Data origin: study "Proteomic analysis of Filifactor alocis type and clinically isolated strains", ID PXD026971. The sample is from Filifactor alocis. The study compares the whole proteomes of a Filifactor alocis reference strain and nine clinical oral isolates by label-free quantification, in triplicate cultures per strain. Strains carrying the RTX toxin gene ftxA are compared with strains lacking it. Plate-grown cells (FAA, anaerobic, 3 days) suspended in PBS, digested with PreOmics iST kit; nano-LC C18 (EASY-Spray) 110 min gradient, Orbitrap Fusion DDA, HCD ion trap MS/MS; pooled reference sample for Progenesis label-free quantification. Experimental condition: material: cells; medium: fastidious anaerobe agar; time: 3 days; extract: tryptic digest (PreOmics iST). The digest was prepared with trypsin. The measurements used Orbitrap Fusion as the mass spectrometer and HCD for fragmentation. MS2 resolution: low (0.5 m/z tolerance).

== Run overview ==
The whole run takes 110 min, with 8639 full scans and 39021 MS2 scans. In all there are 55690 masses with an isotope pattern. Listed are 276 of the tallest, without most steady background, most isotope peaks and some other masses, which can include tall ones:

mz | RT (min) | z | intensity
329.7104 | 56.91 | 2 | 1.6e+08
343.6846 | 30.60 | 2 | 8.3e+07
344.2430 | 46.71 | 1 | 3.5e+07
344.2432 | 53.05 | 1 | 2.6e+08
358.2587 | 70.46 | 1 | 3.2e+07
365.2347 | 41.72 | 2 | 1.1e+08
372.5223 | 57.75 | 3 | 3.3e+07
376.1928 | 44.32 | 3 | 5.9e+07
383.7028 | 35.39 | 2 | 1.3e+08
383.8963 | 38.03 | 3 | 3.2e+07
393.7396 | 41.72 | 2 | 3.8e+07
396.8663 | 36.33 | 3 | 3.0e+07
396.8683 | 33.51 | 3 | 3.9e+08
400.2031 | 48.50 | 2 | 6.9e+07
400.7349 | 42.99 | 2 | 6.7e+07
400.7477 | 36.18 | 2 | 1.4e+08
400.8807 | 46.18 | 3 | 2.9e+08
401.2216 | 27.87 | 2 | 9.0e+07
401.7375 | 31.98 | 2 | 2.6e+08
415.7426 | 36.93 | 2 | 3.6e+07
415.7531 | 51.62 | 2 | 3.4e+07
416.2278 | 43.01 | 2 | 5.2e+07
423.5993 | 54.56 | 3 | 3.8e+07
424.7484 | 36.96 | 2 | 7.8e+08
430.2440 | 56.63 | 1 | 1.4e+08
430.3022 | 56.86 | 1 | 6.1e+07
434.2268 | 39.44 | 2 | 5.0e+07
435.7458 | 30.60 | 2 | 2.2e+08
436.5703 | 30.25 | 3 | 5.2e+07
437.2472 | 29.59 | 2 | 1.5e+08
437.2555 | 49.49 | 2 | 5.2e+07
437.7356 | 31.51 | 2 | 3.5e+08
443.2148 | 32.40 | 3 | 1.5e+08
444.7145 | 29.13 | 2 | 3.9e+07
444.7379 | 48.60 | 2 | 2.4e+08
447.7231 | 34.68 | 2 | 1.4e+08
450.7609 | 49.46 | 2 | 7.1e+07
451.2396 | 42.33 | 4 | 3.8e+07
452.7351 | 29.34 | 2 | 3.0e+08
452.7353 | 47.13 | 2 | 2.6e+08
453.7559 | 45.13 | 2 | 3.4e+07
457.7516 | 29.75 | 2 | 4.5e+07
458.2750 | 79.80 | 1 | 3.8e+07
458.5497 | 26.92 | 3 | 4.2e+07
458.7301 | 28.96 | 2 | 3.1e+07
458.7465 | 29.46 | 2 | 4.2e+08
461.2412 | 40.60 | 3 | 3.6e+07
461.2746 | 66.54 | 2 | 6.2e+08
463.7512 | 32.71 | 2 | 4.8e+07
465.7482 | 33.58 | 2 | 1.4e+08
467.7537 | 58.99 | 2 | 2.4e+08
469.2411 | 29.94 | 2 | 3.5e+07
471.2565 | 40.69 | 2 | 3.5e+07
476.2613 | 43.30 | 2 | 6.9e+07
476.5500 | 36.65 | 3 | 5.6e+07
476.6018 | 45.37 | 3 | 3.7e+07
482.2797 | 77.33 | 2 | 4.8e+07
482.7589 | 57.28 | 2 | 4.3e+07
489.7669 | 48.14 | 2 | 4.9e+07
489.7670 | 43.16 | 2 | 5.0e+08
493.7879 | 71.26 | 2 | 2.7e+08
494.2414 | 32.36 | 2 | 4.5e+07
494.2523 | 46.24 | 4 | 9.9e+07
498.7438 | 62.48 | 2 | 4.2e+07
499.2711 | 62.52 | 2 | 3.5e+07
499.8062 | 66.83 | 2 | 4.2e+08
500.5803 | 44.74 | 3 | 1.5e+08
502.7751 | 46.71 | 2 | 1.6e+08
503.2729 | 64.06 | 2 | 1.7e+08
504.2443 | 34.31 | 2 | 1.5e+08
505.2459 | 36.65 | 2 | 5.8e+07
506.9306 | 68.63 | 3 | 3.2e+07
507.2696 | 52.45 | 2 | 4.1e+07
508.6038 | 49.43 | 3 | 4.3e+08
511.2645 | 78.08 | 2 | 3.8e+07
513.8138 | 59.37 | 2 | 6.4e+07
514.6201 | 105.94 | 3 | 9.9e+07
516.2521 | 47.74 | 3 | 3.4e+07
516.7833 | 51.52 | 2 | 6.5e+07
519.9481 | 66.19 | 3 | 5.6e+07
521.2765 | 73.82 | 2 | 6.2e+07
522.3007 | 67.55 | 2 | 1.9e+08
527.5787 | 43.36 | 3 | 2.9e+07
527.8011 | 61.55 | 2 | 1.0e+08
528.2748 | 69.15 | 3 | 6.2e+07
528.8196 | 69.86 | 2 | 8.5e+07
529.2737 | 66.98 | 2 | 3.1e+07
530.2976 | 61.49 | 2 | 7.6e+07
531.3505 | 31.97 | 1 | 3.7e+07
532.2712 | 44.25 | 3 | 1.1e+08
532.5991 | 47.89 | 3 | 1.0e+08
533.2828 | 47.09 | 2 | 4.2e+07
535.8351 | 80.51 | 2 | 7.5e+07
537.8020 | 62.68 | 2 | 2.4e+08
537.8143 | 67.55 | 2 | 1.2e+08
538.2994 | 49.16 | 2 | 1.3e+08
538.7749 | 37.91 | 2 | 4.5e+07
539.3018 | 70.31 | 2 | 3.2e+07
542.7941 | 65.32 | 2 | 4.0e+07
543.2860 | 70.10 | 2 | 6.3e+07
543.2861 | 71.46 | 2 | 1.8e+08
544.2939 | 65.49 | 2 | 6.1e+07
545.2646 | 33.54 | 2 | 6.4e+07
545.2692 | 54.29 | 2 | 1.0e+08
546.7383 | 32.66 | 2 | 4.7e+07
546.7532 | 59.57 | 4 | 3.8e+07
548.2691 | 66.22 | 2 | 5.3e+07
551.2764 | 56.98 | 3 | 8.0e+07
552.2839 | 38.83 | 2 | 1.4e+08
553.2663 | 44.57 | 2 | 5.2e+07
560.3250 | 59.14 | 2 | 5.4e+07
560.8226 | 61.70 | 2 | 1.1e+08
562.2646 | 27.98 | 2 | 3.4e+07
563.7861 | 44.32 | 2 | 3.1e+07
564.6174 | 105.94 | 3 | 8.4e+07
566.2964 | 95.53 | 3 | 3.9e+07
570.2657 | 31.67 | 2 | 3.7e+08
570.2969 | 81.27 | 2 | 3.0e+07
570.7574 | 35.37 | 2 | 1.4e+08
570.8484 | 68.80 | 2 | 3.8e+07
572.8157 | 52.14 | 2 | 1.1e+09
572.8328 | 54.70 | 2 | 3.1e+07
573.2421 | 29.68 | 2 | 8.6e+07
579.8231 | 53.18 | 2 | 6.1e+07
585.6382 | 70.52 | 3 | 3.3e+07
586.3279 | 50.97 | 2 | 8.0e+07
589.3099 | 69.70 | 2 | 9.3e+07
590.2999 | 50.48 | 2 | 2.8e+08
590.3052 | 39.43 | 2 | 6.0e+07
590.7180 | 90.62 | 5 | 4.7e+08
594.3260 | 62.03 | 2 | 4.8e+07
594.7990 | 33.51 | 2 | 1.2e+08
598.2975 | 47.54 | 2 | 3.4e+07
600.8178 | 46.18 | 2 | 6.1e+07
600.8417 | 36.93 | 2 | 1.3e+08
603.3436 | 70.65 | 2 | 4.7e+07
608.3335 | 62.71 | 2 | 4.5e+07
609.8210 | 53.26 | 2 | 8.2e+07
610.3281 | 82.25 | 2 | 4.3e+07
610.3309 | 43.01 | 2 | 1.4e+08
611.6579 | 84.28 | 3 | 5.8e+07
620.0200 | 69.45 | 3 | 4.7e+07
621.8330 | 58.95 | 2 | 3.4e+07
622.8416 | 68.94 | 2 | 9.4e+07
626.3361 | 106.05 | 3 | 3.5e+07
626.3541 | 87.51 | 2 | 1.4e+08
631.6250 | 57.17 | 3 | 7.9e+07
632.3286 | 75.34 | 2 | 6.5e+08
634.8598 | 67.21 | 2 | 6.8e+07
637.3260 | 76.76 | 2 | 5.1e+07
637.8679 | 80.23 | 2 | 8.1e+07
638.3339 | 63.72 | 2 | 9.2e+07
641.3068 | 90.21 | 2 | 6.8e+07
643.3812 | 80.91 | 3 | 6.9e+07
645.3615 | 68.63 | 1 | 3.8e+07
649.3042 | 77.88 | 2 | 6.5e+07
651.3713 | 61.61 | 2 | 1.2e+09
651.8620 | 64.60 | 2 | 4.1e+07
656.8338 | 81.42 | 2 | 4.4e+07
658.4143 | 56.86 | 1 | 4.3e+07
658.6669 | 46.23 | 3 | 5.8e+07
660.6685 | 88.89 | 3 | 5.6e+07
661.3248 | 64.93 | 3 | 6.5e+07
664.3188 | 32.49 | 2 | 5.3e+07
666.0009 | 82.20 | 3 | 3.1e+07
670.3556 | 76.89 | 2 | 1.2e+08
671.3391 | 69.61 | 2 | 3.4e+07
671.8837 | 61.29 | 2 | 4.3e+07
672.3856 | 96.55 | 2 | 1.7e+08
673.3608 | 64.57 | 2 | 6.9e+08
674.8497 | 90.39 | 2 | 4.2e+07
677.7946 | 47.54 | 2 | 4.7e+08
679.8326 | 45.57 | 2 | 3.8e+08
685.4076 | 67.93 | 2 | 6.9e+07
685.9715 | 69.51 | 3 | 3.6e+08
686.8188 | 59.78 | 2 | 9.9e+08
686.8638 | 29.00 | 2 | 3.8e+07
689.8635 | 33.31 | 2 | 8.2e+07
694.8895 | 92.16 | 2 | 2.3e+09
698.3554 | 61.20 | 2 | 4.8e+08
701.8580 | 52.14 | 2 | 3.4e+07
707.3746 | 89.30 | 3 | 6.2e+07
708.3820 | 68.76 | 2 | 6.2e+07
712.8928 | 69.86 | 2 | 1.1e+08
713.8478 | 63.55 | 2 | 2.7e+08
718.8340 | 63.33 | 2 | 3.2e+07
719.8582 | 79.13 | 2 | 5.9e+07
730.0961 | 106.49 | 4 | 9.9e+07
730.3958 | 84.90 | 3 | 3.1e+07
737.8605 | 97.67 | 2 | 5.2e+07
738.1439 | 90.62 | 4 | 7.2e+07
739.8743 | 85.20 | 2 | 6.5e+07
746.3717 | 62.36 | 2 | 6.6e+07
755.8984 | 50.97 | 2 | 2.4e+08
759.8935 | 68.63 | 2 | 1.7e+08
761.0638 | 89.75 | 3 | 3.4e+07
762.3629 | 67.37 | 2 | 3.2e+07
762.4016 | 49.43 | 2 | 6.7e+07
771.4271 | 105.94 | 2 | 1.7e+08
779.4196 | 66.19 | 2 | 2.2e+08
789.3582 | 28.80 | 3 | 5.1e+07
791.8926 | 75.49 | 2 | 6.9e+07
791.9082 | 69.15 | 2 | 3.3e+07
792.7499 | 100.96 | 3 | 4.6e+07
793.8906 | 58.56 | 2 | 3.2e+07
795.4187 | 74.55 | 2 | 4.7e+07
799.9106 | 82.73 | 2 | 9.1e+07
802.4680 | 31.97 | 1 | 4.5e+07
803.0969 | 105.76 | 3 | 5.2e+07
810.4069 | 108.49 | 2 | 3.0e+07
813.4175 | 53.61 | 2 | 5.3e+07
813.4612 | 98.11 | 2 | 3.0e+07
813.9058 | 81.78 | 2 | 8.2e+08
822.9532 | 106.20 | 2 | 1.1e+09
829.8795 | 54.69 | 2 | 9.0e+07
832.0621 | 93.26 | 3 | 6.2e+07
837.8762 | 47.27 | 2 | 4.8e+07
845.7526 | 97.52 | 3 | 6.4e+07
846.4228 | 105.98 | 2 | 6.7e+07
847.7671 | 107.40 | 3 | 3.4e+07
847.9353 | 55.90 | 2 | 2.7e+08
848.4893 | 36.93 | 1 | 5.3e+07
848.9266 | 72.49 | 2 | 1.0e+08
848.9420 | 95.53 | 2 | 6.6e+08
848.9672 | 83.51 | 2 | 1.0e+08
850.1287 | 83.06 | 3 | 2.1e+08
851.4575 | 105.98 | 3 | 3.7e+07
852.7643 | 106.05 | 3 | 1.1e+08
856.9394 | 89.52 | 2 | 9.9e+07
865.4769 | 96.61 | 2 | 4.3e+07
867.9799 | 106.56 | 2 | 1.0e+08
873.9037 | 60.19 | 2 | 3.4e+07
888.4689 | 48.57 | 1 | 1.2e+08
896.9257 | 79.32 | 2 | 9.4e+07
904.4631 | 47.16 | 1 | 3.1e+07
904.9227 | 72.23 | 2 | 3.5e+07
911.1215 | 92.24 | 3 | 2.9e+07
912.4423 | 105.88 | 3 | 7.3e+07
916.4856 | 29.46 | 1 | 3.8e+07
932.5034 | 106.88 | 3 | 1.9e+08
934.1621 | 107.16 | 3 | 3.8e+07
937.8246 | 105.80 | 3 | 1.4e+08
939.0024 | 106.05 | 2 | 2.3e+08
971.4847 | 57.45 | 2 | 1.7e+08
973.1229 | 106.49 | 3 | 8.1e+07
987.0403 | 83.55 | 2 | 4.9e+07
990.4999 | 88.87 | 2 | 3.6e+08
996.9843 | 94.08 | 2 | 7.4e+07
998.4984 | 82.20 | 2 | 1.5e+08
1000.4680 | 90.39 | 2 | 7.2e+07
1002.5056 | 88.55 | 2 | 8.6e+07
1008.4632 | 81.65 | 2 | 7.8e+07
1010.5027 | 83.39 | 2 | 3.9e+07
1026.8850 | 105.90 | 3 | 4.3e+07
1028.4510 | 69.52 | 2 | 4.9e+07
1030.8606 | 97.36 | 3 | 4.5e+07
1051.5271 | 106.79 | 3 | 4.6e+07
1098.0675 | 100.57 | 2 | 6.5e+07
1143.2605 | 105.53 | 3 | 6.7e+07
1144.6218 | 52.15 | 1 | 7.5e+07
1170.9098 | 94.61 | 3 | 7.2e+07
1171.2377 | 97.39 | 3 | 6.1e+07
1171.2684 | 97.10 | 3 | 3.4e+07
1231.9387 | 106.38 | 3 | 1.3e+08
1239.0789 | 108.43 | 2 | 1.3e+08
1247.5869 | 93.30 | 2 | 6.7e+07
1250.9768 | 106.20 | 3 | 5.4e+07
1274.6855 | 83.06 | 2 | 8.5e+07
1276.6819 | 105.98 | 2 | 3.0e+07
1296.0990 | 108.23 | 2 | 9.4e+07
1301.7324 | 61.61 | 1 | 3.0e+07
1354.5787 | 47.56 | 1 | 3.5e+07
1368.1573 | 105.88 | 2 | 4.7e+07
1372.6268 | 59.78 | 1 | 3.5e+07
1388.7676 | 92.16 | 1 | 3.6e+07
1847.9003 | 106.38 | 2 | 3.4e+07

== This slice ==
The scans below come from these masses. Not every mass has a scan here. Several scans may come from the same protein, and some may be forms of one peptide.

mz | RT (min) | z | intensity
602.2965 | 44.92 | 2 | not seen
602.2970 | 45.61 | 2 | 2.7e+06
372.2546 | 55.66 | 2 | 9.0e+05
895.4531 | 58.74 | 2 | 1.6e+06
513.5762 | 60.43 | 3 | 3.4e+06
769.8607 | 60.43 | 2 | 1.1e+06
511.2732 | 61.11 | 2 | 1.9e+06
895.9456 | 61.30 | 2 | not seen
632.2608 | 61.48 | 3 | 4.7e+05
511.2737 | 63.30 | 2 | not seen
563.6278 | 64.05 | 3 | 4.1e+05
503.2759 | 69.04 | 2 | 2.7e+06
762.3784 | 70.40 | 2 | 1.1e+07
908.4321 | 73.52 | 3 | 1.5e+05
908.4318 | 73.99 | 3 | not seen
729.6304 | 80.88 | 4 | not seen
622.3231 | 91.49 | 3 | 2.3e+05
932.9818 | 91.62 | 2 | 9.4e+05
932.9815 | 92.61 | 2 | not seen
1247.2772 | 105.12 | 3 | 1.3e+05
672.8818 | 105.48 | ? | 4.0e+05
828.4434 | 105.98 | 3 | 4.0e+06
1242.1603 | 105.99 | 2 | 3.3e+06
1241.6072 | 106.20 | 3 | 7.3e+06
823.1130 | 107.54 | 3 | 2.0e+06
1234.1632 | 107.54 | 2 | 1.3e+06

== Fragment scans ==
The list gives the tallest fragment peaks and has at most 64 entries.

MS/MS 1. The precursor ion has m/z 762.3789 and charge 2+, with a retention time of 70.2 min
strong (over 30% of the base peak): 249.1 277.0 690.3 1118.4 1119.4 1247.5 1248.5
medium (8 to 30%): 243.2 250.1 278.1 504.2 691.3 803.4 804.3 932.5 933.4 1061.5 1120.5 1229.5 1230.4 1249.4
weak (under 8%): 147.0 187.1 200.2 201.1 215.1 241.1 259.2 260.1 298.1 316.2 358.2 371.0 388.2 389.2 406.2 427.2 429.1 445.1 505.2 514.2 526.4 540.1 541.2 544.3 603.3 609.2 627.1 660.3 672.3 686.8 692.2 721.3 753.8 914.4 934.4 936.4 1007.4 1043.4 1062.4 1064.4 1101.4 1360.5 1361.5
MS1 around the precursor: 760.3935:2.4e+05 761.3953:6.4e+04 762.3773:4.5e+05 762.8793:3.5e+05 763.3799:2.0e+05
Candidate: YLEGEEISVDELK
Conf.: almost certain, 99%
Fragment matches:
a(2)	249.1
y(11)	1247.5
y(10)	1118.4
y(11) M+1	1248.5
b(2)	277.0
y(10) M+1	1119.4
y(6)	690.3
y(7)	803.4
y(8)	932.5
y(6) M+1	691.3
y(11)-H2O	1229.5
y(4)	504.2
y(7) M+1	804.3
y(8) M+1	933.4
y(11)-H2O M+1	1230.4
y(9)	1061.5
y(2)-NH3	243.2
b(3)	406.2
y(5)	603.3
y(8)-H2O	914.4
y(9) M+1	1062.4
y(3)	389.2
b(4)-H2O	445.1
b(2)-H2O	259.2
y(9)-H2O	1043.4
y(10)-NH3	1101.4
b(3)-H2O	388.2
b(6)	721.3
y(1)	147.0
y(6)-H2O	672.3

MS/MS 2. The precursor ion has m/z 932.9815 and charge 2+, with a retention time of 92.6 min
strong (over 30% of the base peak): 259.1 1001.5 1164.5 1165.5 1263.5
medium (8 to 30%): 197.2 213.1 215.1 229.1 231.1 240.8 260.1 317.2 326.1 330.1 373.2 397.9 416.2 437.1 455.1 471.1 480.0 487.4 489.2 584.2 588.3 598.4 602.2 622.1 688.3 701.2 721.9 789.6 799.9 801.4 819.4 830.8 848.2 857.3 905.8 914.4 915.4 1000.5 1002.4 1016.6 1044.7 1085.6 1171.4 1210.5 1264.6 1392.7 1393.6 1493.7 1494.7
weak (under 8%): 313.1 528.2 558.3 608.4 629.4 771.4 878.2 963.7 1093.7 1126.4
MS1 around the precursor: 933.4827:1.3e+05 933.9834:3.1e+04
Candidate: EEITEVYSGDIAAAVGLK
Conf.: almost certain, 99%
Fragment matches:
y(12)	1164.5
y(13)	1263.5
y(11)	1001.5
y(12) M+1	1165.5
b(2)	259.1
y(10)	914.4
y(13) M+1	1264.6
b(5)	602.2
y(14) M+1	1393.6
a(2)	231.1
y(14)	1392.7
b(5)-H2O	584.2
y(15)	1493.7
b(4)-H2O	455.1
y(3)	317.2
y(4)	416.2
y(10) M+1	915.4
y(11) M+1	1002.4
b(6)	701.2
y(15) M+1	1494.7
y(7)	629.4
y(6)	558.3

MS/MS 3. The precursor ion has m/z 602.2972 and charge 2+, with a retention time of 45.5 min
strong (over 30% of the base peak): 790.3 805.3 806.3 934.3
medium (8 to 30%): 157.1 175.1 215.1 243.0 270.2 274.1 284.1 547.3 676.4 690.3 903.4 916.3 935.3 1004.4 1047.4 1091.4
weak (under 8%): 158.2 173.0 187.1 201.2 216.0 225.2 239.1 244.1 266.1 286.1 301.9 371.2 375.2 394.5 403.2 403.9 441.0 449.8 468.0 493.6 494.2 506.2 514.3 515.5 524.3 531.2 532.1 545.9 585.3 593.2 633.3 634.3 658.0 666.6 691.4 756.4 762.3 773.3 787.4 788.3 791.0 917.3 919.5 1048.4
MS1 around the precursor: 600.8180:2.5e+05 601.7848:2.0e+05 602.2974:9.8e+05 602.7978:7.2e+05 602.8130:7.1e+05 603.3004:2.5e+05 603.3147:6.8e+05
Candidate: GVLEDGTEEVR
Conf.: almost certain, 99%
Fragment matches:
y(7)	805.3
y(8)	934.3
y(7) M+1	806.3
b(3)	270.2
y(6)	690.3
y(9)	1047.4
y(8) M+1	935.3
b(2)	157.1
y(1)	175.1
y(2)	274.1
y(8)-H2O	916.3
y(3)	403.2
y(7)-H2O	787.4
y(9) M+1	1048.4
y(5)	633.3
y(9)++	524.3
y(6) M+1	691.4
y(4)	532.1
a(8)	773.3
a(4)	371.2
y(5) M+1	634.3

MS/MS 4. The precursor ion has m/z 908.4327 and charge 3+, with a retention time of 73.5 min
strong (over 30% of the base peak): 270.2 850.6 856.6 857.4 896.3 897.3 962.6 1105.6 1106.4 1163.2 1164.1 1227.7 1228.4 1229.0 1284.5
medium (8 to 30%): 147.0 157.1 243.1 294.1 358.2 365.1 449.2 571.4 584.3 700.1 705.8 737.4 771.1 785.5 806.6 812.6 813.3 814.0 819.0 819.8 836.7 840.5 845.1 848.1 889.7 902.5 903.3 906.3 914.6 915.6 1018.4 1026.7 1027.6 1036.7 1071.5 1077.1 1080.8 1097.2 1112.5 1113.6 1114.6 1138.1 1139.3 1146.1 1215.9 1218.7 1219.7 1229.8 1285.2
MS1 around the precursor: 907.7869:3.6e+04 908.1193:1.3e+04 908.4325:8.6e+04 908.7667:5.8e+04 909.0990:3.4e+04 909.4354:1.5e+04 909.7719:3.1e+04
Against scan 3, the neutral mass is about 1519.70 Da heavier. The peaks in common include that scan's b(2) and b(3). Shifted by that mass, divided by the ion's charge: scan 3's y(9)++ to 1284.5 (y(23)++ here).
Candidate: GVLEDGTEEVRHSSDSEPFSSLAFK
Conf.: almost certain, 99%
Fragment matches:
y(11) or y(22)++	1227.7
y(21)++	1163.2
y(20)++	1105.6
y(23)+++	856.6
y(23)++	1284.5
y(16)++	897.3
y(8)	896.3
b(3)	270.2
y(2)	294.1
b(17)++	914.6
y(18)++	1026.7
b(23)++	1215.9
b(2)	157.1
y(24)+++	889.7
y(22)-H2O++	1218.7
y(19)++	1077.1
b(15)++	806.6
y(15)++	848.1
y(22)+++	819.0
b(13)++	705.8
y(1)	147.0
y(10)	1112.5
y(3)	365.1
b(6)	571.4
b(19)++	1036.7

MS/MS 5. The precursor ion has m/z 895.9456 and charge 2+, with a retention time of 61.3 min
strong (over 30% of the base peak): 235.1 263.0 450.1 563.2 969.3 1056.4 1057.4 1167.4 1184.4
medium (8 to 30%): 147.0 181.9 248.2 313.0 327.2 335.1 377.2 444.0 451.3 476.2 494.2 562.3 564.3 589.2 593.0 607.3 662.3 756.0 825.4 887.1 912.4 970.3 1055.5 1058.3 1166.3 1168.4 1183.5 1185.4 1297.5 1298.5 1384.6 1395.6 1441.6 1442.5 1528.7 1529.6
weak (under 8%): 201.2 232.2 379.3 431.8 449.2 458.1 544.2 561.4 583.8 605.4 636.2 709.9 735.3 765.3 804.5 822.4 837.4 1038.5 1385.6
Candidate: VYSGSLQSGSYVLN[Deamidated]STK
Conf.: almost certain, 98%
Fragment matches:
y(10)	1056.4
y(4)	450.1
a(2)	235.1
y(5)	563.2
y(9)	969.3
y(11)-NH3	1167.4
y(11)	1184.4
y(10) M+1	1057.4
b(2)	263.0
y(15)	1528.7
y(3)	335.1
y(12)	1297.5
y(11)-NH3 M+1	1168.4
y(6)	662.3
y(11) M+1	1185.4
y(15) M+1	1529.6
y(8)	912.4
y(7)	825.4
b(6)	607.3
y(14)	1441.6
y(9) M+1	970.3
y(2)	248.2
y(12) M+1	1298.5
b(5)	494.2
b(5)-H2O	476.2
parent-H2O++	887.1
y(1)	147.0
b(6)-H2O	589.2
y(15)-H2O++	756.0
y(5) M+1	564.3
y(11)++	593.0
y(14) M+1	1442.5
y(4) M+1	451.3
y(13)	1384.6
b(7)	735.3
y(16)-H2O++	837.4
b(8)-H2O	804.5
y(13) M+1	1385.6
y(11)-H2O++	583.8
y(15)++	765.3
a(4)	379.3
y(10)-H2O	1038.5
b(8)	822.4

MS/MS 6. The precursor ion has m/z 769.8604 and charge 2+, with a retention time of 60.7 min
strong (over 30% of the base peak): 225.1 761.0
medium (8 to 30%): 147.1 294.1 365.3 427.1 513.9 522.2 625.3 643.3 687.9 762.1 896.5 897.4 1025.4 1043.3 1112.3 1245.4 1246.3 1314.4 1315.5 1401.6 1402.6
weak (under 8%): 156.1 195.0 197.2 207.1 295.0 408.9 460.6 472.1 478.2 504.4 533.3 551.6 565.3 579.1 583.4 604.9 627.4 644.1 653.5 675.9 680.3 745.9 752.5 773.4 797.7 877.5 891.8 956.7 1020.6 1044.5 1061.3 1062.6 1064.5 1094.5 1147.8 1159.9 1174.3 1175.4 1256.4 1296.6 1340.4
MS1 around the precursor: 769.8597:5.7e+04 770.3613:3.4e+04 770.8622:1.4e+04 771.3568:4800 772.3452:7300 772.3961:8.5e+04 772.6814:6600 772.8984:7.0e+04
Relative to scan 4, this peptide measures about 1184.57 Da lighter. Recurring here: that scan's y(1), y(2), y(3), y(8) and y(10).
Candidate: HSSDSEPFSSLAFK
Conf.: almost certain, 99%
Fragment matches:
parent-H2O++	761.0
b(2)	225.1
y(2)	294.1
y(12)	1314.4
y(8)	896.5
b(6)	643.3
y(13)	1401.6
y(12) M+1	1315.5
b(10)-H2O	1043.3
b(12)	1245.4
y(10)	1112.3
y(1)	147.1
y(13) M+1	1402.6
y(3)	365.3
b(13)-H2O++	687.9
y(8) M+1	897.4
b(12) M+1	1246.3
b(6)-H2O	625.3
y(9)	1025.4
b(4)	427.1
b(10)-H2O++	522.2
y(4)	478.2
b(10)-H2O M+1	1044.5
y(5)	565.3
y(10)-H2O	1094.5
b(4)-H2O	408.9
y(12)-H2O	1296.6
b(6) M+1	644.1
b(10)	1061.3
b(11)	1174.3
b(2)-H2O	207.1

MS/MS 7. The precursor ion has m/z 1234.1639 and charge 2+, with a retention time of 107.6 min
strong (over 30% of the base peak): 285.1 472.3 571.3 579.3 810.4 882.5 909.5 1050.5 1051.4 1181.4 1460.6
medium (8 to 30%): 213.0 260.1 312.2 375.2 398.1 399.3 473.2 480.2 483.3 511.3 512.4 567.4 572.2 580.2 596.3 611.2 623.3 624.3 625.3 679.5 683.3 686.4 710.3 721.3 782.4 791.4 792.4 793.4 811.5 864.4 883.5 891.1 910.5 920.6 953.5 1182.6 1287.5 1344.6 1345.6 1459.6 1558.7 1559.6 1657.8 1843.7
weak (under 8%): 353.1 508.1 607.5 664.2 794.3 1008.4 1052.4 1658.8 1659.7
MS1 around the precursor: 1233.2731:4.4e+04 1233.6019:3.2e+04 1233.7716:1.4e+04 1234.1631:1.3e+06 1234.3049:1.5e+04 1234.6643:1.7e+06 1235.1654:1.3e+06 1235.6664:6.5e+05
Candidate: GVQLLLDAVVDYMPAPVDVPDIK
Conf.: almost certain, 99%
Fragment matches:
y(10)	1050.5
y(4)	472.3
y(10) M+1	1051.4
y(8)	882.5
b(8)	810.4
b(9)	909.5
y(5)	571.3
b(3)	285.1
y(11)	1181.4
b(4)	398.1
b(5)	511.3
y(2)	260.1
y(8) M+1	883.5
y(4) M+1	473.2
b(6)	624.3
y(11) M+1	1182.6
y(13)	1459.6
b(9) M+1	910.5
y(6)	686.4
y(14)	1558.7
y(12)	1344.6
y(14) M+1	1559.6
y(15)	1657.8
b(8)-NH3	793.4
b(8) M+1	811.5
a(8)	782.4
a(5)	483.3
b(6) M+1	625.3
b(8)-H2O	792.4
b(7)-H2O	721.3
a(6)	596.3
b(4) M+1	399.3
y(9)	953.5
y(3)	375.2
y(5) M+1	572.2
b(8)-NH3 M+1	794.3
y(15) M+1	1658.8
b(6)-NH3	607.5
b(10)	1008.4

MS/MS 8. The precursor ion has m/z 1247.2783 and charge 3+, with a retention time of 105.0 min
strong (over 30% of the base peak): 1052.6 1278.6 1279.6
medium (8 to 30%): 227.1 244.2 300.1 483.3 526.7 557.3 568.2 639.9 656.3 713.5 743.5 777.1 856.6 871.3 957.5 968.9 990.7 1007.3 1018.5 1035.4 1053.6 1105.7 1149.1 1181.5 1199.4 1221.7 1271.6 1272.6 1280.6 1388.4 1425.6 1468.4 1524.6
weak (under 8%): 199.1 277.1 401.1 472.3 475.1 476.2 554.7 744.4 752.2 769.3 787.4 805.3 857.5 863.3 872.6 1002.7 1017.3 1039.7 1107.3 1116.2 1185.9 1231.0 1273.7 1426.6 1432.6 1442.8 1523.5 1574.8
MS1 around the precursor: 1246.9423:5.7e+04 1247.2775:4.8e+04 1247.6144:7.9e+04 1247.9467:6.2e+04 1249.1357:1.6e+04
Candidate: DTTTGDTLC[Carbamidomethyl]DPAHPIILESM[Oxidation]EFPEPVISVAIEPK isolated at M+1
Conf.: highly likely, 85%
Fragment matches:
y(12)	1278.6
y(10)	1052.6
y(2)	244.2
y(12)++	639.9
y(27)++	1524.6
y(10)++	526.7
y(13)	1425.6
y(13)++	713.5
y(7)	743.5
y(10)-NH3	1035.4
y(8)	856.6
b(3)-H2O	300.1
y(10) M+1	1053.6
y(6)	656.3
y(5)	557.3
y(2)-NH3	227.1
y(11)	1181.5
b(9)++	483.3
b(4)-H2O	401.1
y(7) M+1	744.4
b(22)++	1231.0
b(8)-H2O	787.4
y(13) M+1	1426.6
b(5)	476.2
b(8)	805.3
b(2)-H2O	199.1
y(28)++	1574.8
y(8) M+1	857.5

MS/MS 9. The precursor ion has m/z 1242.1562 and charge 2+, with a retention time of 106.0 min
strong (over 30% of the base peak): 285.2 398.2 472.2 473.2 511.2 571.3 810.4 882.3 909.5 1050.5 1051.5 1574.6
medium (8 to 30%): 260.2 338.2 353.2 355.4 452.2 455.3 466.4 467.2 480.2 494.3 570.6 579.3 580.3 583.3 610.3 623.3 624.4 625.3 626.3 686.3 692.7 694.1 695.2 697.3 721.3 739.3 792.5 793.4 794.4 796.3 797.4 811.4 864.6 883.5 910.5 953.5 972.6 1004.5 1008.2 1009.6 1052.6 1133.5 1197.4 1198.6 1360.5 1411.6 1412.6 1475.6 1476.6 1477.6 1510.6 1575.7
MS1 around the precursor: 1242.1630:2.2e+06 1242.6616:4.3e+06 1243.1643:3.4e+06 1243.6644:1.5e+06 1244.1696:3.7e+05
Compared with scan 7, the neutral mass is about 15.98 Da heavier. Recurring here: scan 7's b(9), y(2), y(4), y(5), y(6), y(8), y(9) and y(10). Shifted by that mass: scan 7's y(11) to 1197.4, y(12) to 1360.5, y(13) to 1475.6, y(14) to 1574.6.
Candidate: GVQLLLDAVVDYM[Oxidation]PAPVDVPDIK
Conf.: almost certain, 99%
Fragment matches:
y(4)	472.2
y(10)	1050.5
y(8)	882.3
y(10) M+1	1051.5
b(9)	909.5
b(8)	810.4
y(5)	571.3
y(4) M+1	473.2
b(5)	511.2
b(3)	285.2
b(4)	398.2
y(14)	1574.6
y(2)	260.2
y(8) M+1	883.5
y(13)	1475.6
y(6)	686.3
b(6)	624.4
y(11)	1197.4
b(8)-H2O	792.5
y(12)	1360.5
y(14) M+1	1575.7
b(9) M+1	910.5
b(8) M+1	811.4
y(13) M+1	1476.6
b(7)	739.3
b(5)-NH3	494.3
y(9)	953.5

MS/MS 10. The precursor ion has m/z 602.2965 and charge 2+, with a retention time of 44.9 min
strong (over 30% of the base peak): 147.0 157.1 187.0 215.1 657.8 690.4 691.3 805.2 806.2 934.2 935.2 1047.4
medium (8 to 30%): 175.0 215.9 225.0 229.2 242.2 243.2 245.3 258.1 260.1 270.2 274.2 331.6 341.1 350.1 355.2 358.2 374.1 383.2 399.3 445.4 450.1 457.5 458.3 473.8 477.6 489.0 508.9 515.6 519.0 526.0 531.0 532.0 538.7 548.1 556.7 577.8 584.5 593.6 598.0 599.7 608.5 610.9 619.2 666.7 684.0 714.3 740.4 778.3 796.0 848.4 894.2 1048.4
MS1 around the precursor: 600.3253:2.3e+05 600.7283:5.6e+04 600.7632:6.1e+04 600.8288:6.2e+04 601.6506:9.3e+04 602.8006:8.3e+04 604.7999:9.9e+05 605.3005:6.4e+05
The same precursor as scan 3. Recurring here: that scan's b(2), b(3), y(1), y(2), y(6), y(7), y(8) and y(9).
Candidate: GVLEDGTEEVR
Conf.: almost certain, 99%
Fragment matches:
y(7)	805.2
y(6)	690.4
y(8)	934.2
y(9)	1047.4
y(8) M+1	935.2
y(6) M+1	691.3
y(7) M+1	806.2
b(2)	157.1
b(3)	270.2
y(9) M+1	1048.4
y(1)	175.0
a(3)	242.2
y(2)	274.2
b(4)	399.3

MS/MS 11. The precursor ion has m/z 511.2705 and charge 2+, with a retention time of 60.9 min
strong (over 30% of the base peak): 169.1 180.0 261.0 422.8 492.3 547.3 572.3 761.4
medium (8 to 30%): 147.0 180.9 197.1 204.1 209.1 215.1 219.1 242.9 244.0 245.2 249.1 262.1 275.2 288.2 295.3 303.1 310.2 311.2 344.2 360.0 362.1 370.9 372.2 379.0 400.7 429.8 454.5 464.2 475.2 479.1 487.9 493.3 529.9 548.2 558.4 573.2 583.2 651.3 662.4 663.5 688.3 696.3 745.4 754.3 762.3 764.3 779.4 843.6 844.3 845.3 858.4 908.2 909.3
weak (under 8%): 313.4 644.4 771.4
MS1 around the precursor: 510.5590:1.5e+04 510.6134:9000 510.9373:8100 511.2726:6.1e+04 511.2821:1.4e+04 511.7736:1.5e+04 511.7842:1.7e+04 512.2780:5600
Candidate: IM[Oxidation]VDPFVGK
Conf.: highly likely, 90%
Fragment matches:
y(5)	547.3
y(7)	761.4
b(5)	572.3
b(2)	261.0
y(2)	204.1
y(5) M+1	548.2
y(1)	147.0
b(4)	475.2
y(6)	662.4
y(3)	303.1
y(7) M+1	762.3
b(3)	360.0
y(6) M+1	663.5
b(5) M+1	573.2
y(6)-H2O	644.4

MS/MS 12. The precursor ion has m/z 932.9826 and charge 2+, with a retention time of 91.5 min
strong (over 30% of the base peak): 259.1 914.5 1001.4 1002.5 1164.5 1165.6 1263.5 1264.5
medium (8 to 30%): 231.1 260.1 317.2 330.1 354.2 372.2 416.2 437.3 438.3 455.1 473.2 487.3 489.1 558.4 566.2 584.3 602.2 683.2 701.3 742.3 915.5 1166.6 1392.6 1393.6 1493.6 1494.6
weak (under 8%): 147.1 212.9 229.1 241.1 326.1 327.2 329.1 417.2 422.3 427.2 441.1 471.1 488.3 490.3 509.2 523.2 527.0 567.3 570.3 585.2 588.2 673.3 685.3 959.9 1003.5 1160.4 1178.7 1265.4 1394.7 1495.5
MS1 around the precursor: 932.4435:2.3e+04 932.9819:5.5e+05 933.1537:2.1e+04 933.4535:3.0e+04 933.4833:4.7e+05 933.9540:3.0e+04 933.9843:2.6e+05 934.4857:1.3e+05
The same precursor as scan 2. Shared peaks include scan 2's y(4), y(6), y(10), y(11), y(12), y(13), y(14) and y(15).
Candidate: EEITEVYSGDIAAAVGLK
Conf.: almost certain, 99%
Fragment matches:
y(12)	1164.5
y(12) M+1	1165.6
y(11)	1001.4
y(13)	1263.5
b(2)	259.1
y(10)	914.5
y(11) M+1	1002.5
y(13) M+1	1264.5
y(3)	317.2
b(5)-H2O	584.3
b(4)-H2O	455.1
y(8)	742.3
b(4)	473.2
y(10) M+1	915.5
a(2)	231.1
b(5)	602.2
b(6)-H2O	683.2
y(14) M+1	1393.6
b(6)	701.3
y(6)	558.4
b(3)	372.2
y(14)	1392.6
y(4)	416.2
y(15)	1493.6
b(3)-H2O	354.2
y(5)	487.3
b(2)-H2O	241.1
b(5)-H2O M+1	585.2
y(1)	147.1
a(6)	673.3

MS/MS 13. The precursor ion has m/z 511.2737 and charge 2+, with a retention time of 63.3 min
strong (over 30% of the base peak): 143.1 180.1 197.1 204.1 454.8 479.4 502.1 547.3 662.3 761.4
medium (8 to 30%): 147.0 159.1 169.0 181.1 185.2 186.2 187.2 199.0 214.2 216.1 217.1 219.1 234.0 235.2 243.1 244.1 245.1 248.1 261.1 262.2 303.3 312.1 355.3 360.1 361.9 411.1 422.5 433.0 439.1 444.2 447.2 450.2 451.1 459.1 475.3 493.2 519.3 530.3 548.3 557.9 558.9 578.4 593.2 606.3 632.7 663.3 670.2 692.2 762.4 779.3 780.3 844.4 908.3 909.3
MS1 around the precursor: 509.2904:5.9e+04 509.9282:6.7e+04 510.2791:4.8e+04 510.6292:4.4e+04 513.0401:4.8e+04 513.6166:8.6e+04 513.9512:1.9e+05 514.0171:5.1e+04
Same precursor as scan 11, but 2 min later. Recurring here: that scan's b(2), b(3), y(1), y(2), y(3), y(5), y(6) and y(7).
Candidate: IM[Oxidation]VDPFVGK
Conf.: almost certain, 99%
Fragment matches:
y(5)	547.3
y(7)	761.4
parent-H2O++	502.1
y(2)	204.1
y(6)	662.3
y(8)++	454.8
b(2)	261.1
y(8)	908.3
y(1)	147.0
y(7) M+1	762.4
y(5) M+1	548.3
y(8) M+1	909.3
y(3)	303.3
y(4)	450.2
b(2)-H2O	243.1
b(3)	360.1
y(6) M+1	663.3

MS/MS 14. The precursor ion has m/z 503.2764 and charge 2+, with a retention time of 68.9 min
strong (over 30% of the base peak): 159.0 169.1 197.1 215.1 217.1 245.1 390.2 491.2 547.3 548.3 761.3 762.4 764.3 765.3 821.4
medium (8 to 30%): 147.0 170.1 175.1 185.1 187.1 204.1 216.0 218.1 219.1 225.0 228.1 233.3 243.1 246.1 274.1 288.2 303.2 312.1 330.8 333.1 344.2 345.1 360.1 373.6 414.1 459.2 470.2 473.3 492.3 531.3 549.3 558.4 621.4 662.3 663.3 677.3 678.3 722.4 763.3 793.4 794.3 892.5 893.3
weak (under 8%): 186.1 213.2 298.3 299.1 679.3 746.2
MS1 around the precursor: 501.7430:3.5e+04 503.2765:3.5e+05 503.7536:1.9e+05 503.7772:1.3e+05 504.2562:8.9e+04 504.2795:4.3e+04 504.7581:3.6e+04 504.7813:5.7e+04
Compared with scan 11, the neutral mass is about 15.99 Da lighter. Recurring here: that scan's y(1), y(2), y(3), y(5), y(6) and y(7). Shifted by that mass: scan 11's b(2) to 245.1, b(3) to 344.2, b(4) to 459.2.
Candidate: IMVDPFVGK
Conf.: almost certain, 99%
Fragment matches:
a(2)	217.1
y(5)	547.3
y(7)	761.3
b(2)	245.1
y(5) M+1	548.3
y(1)	147.0
y(3)	303.2
y(5)++	274.1
b(4)	459.2
y(8)	892.5
y(2)	204.1
y(6)	662.3
b(3)	344.2

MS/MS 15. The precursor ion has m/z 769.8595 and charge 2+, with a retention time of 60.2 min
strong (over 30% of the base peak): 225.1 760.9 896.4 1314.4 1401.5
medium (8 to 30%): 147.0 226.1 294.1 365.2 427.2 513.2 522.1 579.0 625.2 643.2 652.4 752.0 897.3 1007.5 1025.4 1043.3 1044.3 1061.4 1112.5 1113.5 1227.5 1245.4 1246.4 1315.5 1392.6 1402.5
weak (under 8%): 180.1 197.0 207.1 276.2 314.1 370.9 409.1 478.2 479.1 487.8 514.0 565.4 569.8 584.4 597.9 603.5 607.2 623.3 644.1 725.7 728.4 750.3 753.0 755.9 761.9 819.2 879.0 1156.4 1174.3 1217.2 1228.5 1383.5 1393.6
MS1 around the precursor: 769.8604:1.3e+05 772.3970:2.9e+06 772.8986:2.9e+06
The same precursor as scan 6 and at about the same time. Shared peaks include that scan's y(3), y(4), y(5), y(8), y(9), y(10), y(12) and y(13).
Candidate: HSSDSEPFSSLAFK
Conf.: almost certain, 99%
Fragment matches:
parent-H2O++	760.9
y(12)	1314.4
b(2)	225.1
y(8)	896.4
y(13)	1401.5
y(2)	294.1
b(6)	643.2
y(12) M+1	1315.5
y(13) M+1	1402.5
y(8) M+1	897.3
b(12)	1245.4
y(1)	147.0
b(12) M+1	1246.4
y(6)	652.4
b(6)-H2O	625.2
b(4)	427.2
y(10)	1112.5
y(9)	1025.4
y(3)	365.2
y(9)-H2O	1007.5
y(11)	1227.5
b(10)-H2O	1043.3
b(13)	1392.6
y(9)++	513.2
b(10)	1061.4
y(10) M+1	1113.5
b(10)-H2O M+1	1044.3
y(4)	478.2
a(2)	197.0
b(11)-H2O	1156.4
y(5)	565.4
y(2)-H2O	276.2
b(5)	514.0
b(13) M+1	1393.6
y(13)-H2O	1383.5
y(11) M+1	1228.5
b(11)	1174.3
b(4)-H2O	409.1
b(6) M+1	644.1

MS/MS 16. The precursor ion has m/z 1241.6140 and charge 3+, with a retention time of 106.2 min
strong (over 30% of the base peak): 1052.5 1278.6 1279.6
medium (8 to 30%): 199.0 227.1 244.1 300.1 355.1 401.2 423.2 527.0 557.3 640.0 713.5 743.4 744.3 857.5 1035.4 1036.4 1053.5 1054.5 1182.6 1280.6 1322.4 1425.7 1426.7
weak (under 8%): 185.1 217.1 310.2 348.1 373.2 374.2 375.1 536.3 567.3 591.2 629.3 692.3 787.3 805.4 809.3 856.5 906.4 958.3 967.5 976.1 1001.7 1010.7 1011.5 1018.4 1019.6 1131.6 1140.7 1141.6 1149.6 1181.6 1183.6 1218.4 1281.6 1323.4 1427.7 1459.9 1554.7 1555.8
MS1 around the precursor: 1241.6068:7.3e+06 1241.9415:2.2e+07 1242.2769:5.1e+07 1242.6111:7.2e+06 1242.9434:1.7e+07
Candidate: DTTTGDTLC[Carbamidomethyl]DPAHPIILESMEFPEPVISVAIEPK
Conf.: almost certain, 99%
Fragment matches:
y(12)	1278.6
y(12) M+1	1279.6
y(10)	1052.5
y(10) M+1	1053.5
y(13)	1425.7
y(10)++	527.0
y(2)	244.1
y(13)++	713.5
y(13) M+1	1426.7
y(2)-NH3	227.1
y(7)	743.4
y(12)++	640.0
y(10)-NH3	1035.4
y(5)	557.3
b(3)-H2O	300.1
b(2)-H2O	199.0
b(4)-H2O	401.2
y(7) M+1	744.3
y(3)-H2O	355.1
y(24)++	1322.4
y(8)	856.5
b(8)	805.4
b(21)++	1149.6
b(6)	591.2
b(7)	692.3
y(11)	1181.6
b(8)-H2O	787.3
y(26)++	1459.9
b(18)++	976.1
y(14) M+1	1555.8
b(2)	217.1
y(3)	373.2
y(14)	1554.7

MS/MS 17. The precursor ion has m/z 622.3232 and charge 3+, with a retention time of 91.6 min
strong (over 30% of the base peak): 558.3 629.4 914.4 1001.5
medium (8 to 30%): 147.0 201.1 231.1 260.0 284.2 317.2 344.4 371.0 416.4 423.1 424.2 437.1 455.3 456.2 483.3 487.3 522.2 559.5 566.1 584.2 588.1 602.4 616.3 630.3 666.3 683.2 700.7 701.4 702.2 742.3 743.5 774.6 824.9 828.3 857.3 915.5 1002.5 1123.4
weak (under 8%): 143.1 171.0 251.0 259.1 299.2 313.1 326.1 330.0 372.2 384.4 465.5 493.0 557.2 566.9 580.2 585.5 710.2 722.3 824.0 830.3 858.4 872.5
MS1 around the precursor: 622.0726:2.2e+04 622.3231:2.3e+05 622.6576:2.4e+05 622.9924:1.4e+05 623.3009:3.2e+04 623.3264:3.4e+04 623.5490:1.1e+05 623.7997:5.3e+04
The same neutral mass as scan 2, in a different charge state. Recurring here: that scan's b(2), b(6), y(3), y(4), y(6), y(7), y(10) and y(11).
Candidate: EEITEVYSGDIAAAVGLK
Conf.: almost certain, 99%
Fragment matches:
y(7)	629.4
y(6)	558.3
y(10)	914.4
y(11)	1001.5
b(6)-H2O	683.2
b(6)	701.4
y(8)	742.3
y(4)	416.4
y(2)	260.0
y(7) M+1	630.3
a(2)	231.1
y(3)	317.2
y(9)	857.3
b(5)-H2O	584.2
y(11) M+1	1002.5
y(10) M+1	915.5
y(5)	487.3
b(4)-H2O	455.3
b(6) M+1	702.2
y(8) M+1	743.5
b(10)	1123.4
y(1)	147.0
y(3)-H2O	299.2
b(2)	259.1
y(9) M+1	858.4

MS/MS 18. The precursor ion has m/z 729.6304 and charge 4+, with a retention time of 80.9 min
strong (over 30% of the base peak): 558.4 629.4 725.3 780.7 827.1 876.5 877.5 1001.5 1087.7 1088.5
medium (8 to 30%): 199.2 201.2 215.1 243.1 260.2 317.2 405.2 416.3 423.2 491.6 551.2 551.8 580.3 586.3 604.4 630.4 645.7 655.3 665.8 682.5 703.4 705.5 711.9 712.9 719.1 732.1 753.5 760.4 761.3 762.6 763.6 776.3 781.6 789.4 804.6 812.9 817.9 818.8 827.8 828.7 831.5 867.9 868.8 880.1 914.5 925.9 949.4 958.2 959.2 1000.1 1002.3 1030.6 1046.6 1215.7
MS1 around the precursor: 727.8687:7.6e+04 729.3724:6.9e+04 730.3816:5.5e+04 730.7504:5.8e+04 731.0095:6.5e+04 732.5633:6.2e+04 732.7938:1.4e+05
Compared with scan 12, this peptide measures about 1050.54 Da heavier. The peaks in common include that scan's y(3), y(4), y(6) and y(10).
Candidate: ILQMHANSREEITEVYSGDIAAAVGLK
Conf.: almost certain, 99%
Fragment matches:
b(15)++	876.5
b(14)++	827.1
b(19)++	1087.7
y(7)	629.4
y(6)	558.4
y(11) or b(17)++	1001.5
b(14)-H2O++	817.9
y(10)	914.5
b(16)++	958.2
b(13)++	762.6
b(12)++	711.9
y(2)	260.2
b(13)-H2O++	753.5
y(4)	416.3
y(7) M+1	630.4
b(11)++	655.3
a(2)	199.2
y(3)	317.2
y(23)++	1215.7

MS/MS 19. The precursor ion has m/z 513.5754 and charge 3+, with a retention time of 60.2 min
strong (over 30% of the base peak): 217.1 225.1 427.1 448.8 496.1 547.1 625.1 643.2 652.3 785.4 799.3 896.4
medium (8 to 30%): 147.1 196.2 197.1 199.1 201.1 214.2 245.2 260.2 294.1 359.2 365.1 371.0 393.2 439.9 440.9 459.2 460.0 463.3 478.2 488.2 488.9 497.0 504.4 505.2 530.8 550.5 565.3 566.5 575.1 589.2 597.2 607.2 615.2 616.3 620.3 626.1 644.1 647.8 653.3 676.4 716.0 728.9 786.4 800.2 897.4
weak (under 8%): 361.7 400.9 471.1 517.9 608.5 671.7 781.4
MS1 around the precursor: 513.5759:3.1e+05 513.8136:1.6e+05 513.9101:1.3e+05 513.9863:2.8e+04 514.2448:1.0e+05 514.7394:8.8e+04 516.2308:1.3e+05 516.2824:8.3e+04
The same neutral mass as scan 15, at another charge and at about the same time. Shared peaks include that scan's b(6), y(1), y(2), y(3), y(4), y(5), y(6) and y(8).
Candidate: HSSDSEPFSSLAFK
Conf.: almost certain, 99%
Fragment matches:
b(6)	643.2
y(6)	652.3
y(8)++	448.8
y(7)	799.3
y(8)	896.4
b(6)-H2O	625.1
b(4)	427.1
b(5)-H2O	496.1
b(2)	225.1
y(7) M+1	800.2
b(4)++	214.2
y(4)	478.2
y(6) M+1	653.3
y(1)	147.1
a(2)	197.1
y(3)	365.1
y(5)	565.3
b(6) M+1	644.1
a(6)	615.2
y(2)	294.1
b(5)-H2O M+1	497.0
y(8) M+1	897.4
b(9)++	488.2
b(6)-H2O M+1	626.1
y(5) M+1	566.5
y(7)-H2O	781.4
b(7)-H2O++	361.7

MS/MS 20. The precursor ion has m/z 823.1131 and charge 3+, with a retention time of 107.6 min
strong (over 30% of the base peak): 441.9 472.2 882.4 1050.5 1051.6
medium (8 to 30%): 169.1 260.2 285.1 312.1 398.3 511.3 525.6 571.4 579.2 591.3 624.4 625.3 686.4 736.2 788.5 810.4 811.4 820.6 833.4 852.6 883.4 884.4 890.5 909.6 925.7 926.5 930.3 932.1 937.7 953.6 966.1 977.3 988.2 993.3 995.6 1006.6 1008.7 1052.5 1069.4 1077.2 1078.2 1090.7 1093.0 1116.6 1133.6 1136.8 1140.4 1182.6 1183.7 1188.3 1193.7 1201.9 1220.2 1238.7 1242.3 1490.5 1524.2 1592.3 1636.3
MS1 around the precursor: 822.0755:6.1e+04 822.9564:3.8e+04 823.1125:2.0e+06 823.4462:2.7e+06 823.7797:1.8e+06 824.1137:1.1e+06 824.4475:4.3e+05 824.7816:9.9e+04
The same neutral mass as scan 7, in a different charge state and at about the same time. Recurring here: that scan's b(10), y(2), y(4), y(5), y(6), y(8), y(9) and y(10).
Candidate: GVQLLLDAVVDYMPAPVDVPDIK
Conf.: almost certain, 99%
Fragment matches:
y(10)	1050.5
y(10) M+1	1051.6
y(8)++	441.9
y(8)	882.4
y(4)	472.2
b(9)	909.6
y(8) M+1	883.4
b(5)	511.3
b(3)	285.1
y(2)	260.2
y(6)	686.4
b(6)	624.4
y(5)	571.4
y(9)	953.6
y(11)++	591.3
b(8)	810.4
b(4)	398.3
b(10)	1008.7

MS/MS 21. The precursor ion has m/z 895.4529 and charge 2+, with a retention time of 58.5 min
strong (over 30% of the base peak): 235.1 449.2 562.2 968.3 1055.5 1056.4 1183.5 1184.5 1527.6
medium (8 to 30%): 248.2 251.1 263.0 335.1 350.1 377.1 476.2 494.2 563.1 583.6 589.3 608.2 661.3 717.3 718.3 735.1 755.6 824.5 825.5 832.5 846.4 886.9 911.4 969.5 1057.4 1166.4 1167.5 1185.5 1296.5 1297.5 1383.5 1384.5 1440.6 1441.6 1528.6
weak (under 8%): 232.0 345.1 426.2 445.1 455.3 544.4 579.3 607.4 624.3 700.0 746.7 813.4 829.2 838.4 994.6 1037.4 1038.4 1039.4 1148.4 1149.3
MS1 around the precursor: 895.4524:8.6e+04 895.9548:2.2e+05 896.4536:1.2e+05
Against scan 5, the neutral mass is about 0.99 Da lighter. The peaks in common include that scan's b(2), b(5), b(6), y(2) and y(3).
Candidate: VYSGSLQSGSYVLNSTK
Conf.: almost certain, 99%
Fragment matches:
y(10)	1055.5
y(9)	968.3
a(2)	235.1
y(10) M+1	1056.4
y(11)	1183.5
y(5)	562.2
y(4)	449.2
y(15)	1527.6
y(11)-NH3	1166.4
y(9) M+1	969.5
y(11)-NH3 M+1	1167.5
b(2)	263.0
y(12)	1296.5
y(14)	1440.6
y(15) M+1	1528.6
b(6)-H2O	589.3
y(3)	335.1
y(6)	661.3
y(7)	824.5
y(5) M+1	563.1
y(8)	911.4
y(13)	1383.5
y(14) M+1	1441.6
b(5)	494.2
b(5)-H2O	476.2
b(7)-H2O	717.3
b(3)	350.1
y(2)	248.2
b(6)	607.4
a(6)	579.3
y(10)-NH3	1038.4
y(10)-H2O	1037.4

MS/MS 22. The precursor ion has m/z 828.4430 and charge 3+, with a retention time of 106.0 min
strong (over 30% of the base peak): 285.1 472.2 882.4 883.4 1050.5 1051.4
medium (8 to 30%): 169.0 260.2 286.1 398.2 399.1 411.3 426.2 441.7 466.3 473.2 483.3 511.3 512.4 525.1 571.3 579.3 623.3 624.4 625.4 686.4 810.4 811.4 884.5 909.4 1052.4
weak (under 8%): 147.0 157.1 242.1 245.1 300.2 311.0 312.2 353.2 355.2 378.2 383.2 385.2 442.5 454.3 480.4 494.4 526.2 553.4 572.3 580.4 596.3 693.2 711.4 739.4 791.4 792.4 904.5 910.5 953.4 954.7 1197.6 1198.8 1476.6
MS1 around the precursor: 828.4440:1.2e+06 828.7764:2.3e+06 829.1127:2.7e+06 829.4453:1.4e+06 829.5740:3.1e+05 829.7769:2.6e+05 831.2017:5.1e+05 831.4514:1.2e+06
The same neutral mass as scan 9, in a different charge state and at about the same time. Recurring here: scan 9's y(2), y(4), y(5), y(6), y(8), y(9), y(10) and y(11).
Candidate: GVQLLLDAVVDYM[Oxidation]PAPVDVPDIK
Conf.: almost certain, 99%
Fragment matches:
y(10)	1050.5
y(8)	882.4
y(10) M+1	1051.4
y(4)	472.2
b(3)	285.1
y(8) M+1	883.4
b(5)	511.3
b(4)	398.2
y(5)	571.3
b(6)	624.4
b(8)	810.4
y(2)	260.2
b(9)	909.4
y(4) M+1	473.2
y(6)	686.4
y(8)++	441.7
a(5)	483.3
b(5) M+1	512.4
b(8) M+1	811.4
b(6) M+1	625.4
b(9) M+1	910.5
b(2)	157.1
a(6)	596.3
y(11)	1197.6
y(2)-H2O	242.1
y(4)-H2O	454.3
y(5) M+1	572.3
a(7)	711.4
y(9)	953.4
y(11) M+1	1198.8
y(1)	147.0
b(7)	739.4

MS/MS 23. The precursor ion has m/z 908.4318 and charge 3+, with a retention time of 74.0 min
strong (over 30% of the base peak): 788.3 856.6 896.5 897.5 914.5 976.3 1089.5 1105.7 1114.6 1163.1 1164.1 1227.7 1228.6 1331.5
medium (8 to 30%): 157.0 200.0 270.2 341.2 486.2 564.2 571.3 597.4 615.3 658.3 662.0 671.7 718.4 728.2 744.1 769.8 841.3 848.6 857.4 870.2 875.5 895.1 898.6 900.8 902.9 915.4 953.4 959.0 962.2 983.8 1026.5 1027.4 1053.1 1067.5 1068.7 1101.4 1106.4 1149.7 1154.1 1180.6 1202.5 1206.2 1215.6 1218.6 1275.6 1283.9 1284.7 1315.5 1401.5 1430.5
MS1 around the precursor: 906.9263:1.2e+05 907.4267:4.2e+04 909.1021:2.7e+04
The same precursor as scan 4 and at about the same time. The peaks in common include scan 4's b(6), b(17)++, b(23)++, y(8), y(18)++, y(20)++, y(21)++ and y(23)+++.
Candidate: GVLEDGTEEVRHSSDSEPFSSLAFK
Conf.: almost certain, 99%
Fragment matches:
y(11) or y(22)++	1227.7
y(20)++	1105.7
y(23)+++	856.6
y(21)++	1163.1
b(17)++	914.5
y(8)	896.5
b(21)-H2O++	1114.6
y(17)++	962.2
b(19)-H2O++	1027.4
b(2)	157.0
y(23)++	1283.9
b(23)++	1215.6
y(22)-H2O++	1218.6
b(3)	270.2
a(5)	486.2
y(14)++	769.8
b(6)	571.3
b(12)++	662.0
y(18)++	1026.5
y(12)++	658.3
y(13)	1401.5

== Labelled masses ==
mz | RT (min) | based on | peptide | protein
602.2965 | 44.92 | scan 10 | GVLEDGTEEVR | fusA
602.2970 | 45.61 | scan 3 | GVLEDGTEEVR | fusA
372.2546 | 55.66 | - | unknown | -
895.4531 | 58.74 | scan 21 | VYSGSLQSGSYVLNSTK | fusA
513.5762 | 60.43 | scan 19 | HSSDSEPFSSLAFK | fusA
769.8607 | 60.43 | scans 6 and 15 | HSSDSEPFSSLAFK | fusA
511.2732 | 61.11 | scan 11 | IM[Oxidation]VDPFVGK | fusA
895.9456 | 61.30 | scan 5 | VYSGSLQSGSYVLN[Deamidated]STK | fusA
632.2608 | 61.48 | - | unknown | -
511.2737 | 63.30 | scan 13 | IM[Oxidation]VDPFVGK | fusA
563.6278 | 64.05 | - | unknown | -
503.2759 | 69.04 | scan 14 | IMVDPFVGK | fusA
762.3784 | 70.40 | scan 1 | YLEGEEISVDELK | fusA
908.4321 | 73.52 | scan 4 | GVLEDGTEEVRHSSDSEPFSSLAFK | fusA
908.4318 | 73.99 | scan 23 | GVLEDGTEEVRHSSDSEPFSSLAFK | fusA
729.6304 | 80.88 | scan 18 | ILQMHANSREEITEVYSGDIAAAVGLK | fusA
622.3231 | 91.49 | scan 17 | EEITEVYSGDIAAAVGLK | fusA
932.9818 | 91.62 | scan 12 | EEITEVYSGDIAAAVGLK | fusA
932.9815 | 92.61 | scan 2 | EEITEVYSGDIAAAVGLK | fusA
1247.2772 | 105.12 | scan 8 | DTTTGDTLC[Carbamidomethyl]DPAHPIILESM[Oxidation]EFPEPVISVAIEPK isolated at M+1 | fusA
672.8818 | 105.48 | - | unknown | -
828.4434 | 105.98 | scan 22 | GVQLLLDAVVDYM[Oxidation]PAPVDVPDIK | fusA
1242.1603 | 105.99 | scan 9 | GVQLLLDAVVDYM[Oxidation]PAPVDVPDIK | fusA
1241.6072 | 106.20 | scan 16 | DTTTGDTLC[Carbamidomethyl]DPAHPIILESMEFPEPVISVAIEPK | fusA
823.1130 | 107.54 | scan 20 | GVQLLLDAVVDYMPAPVDVPDIK | fusA
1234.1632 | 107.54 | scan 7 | GVQLLLDAVVDYMPAPVDVPDIK | fusA

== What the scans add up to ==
- Scans 1, 2, 3, 4, 5, 6, 7, 8, 9, 10, 11, 12, 13, 14, 15, 16, 17, 18, 19, 20, 21, 22 and 23: 10 peptides of Elongation factor G (fusA, D6GR12). These scans cover residues 229-241, 266-322, 328-344 and 353-413 of its 690 residues.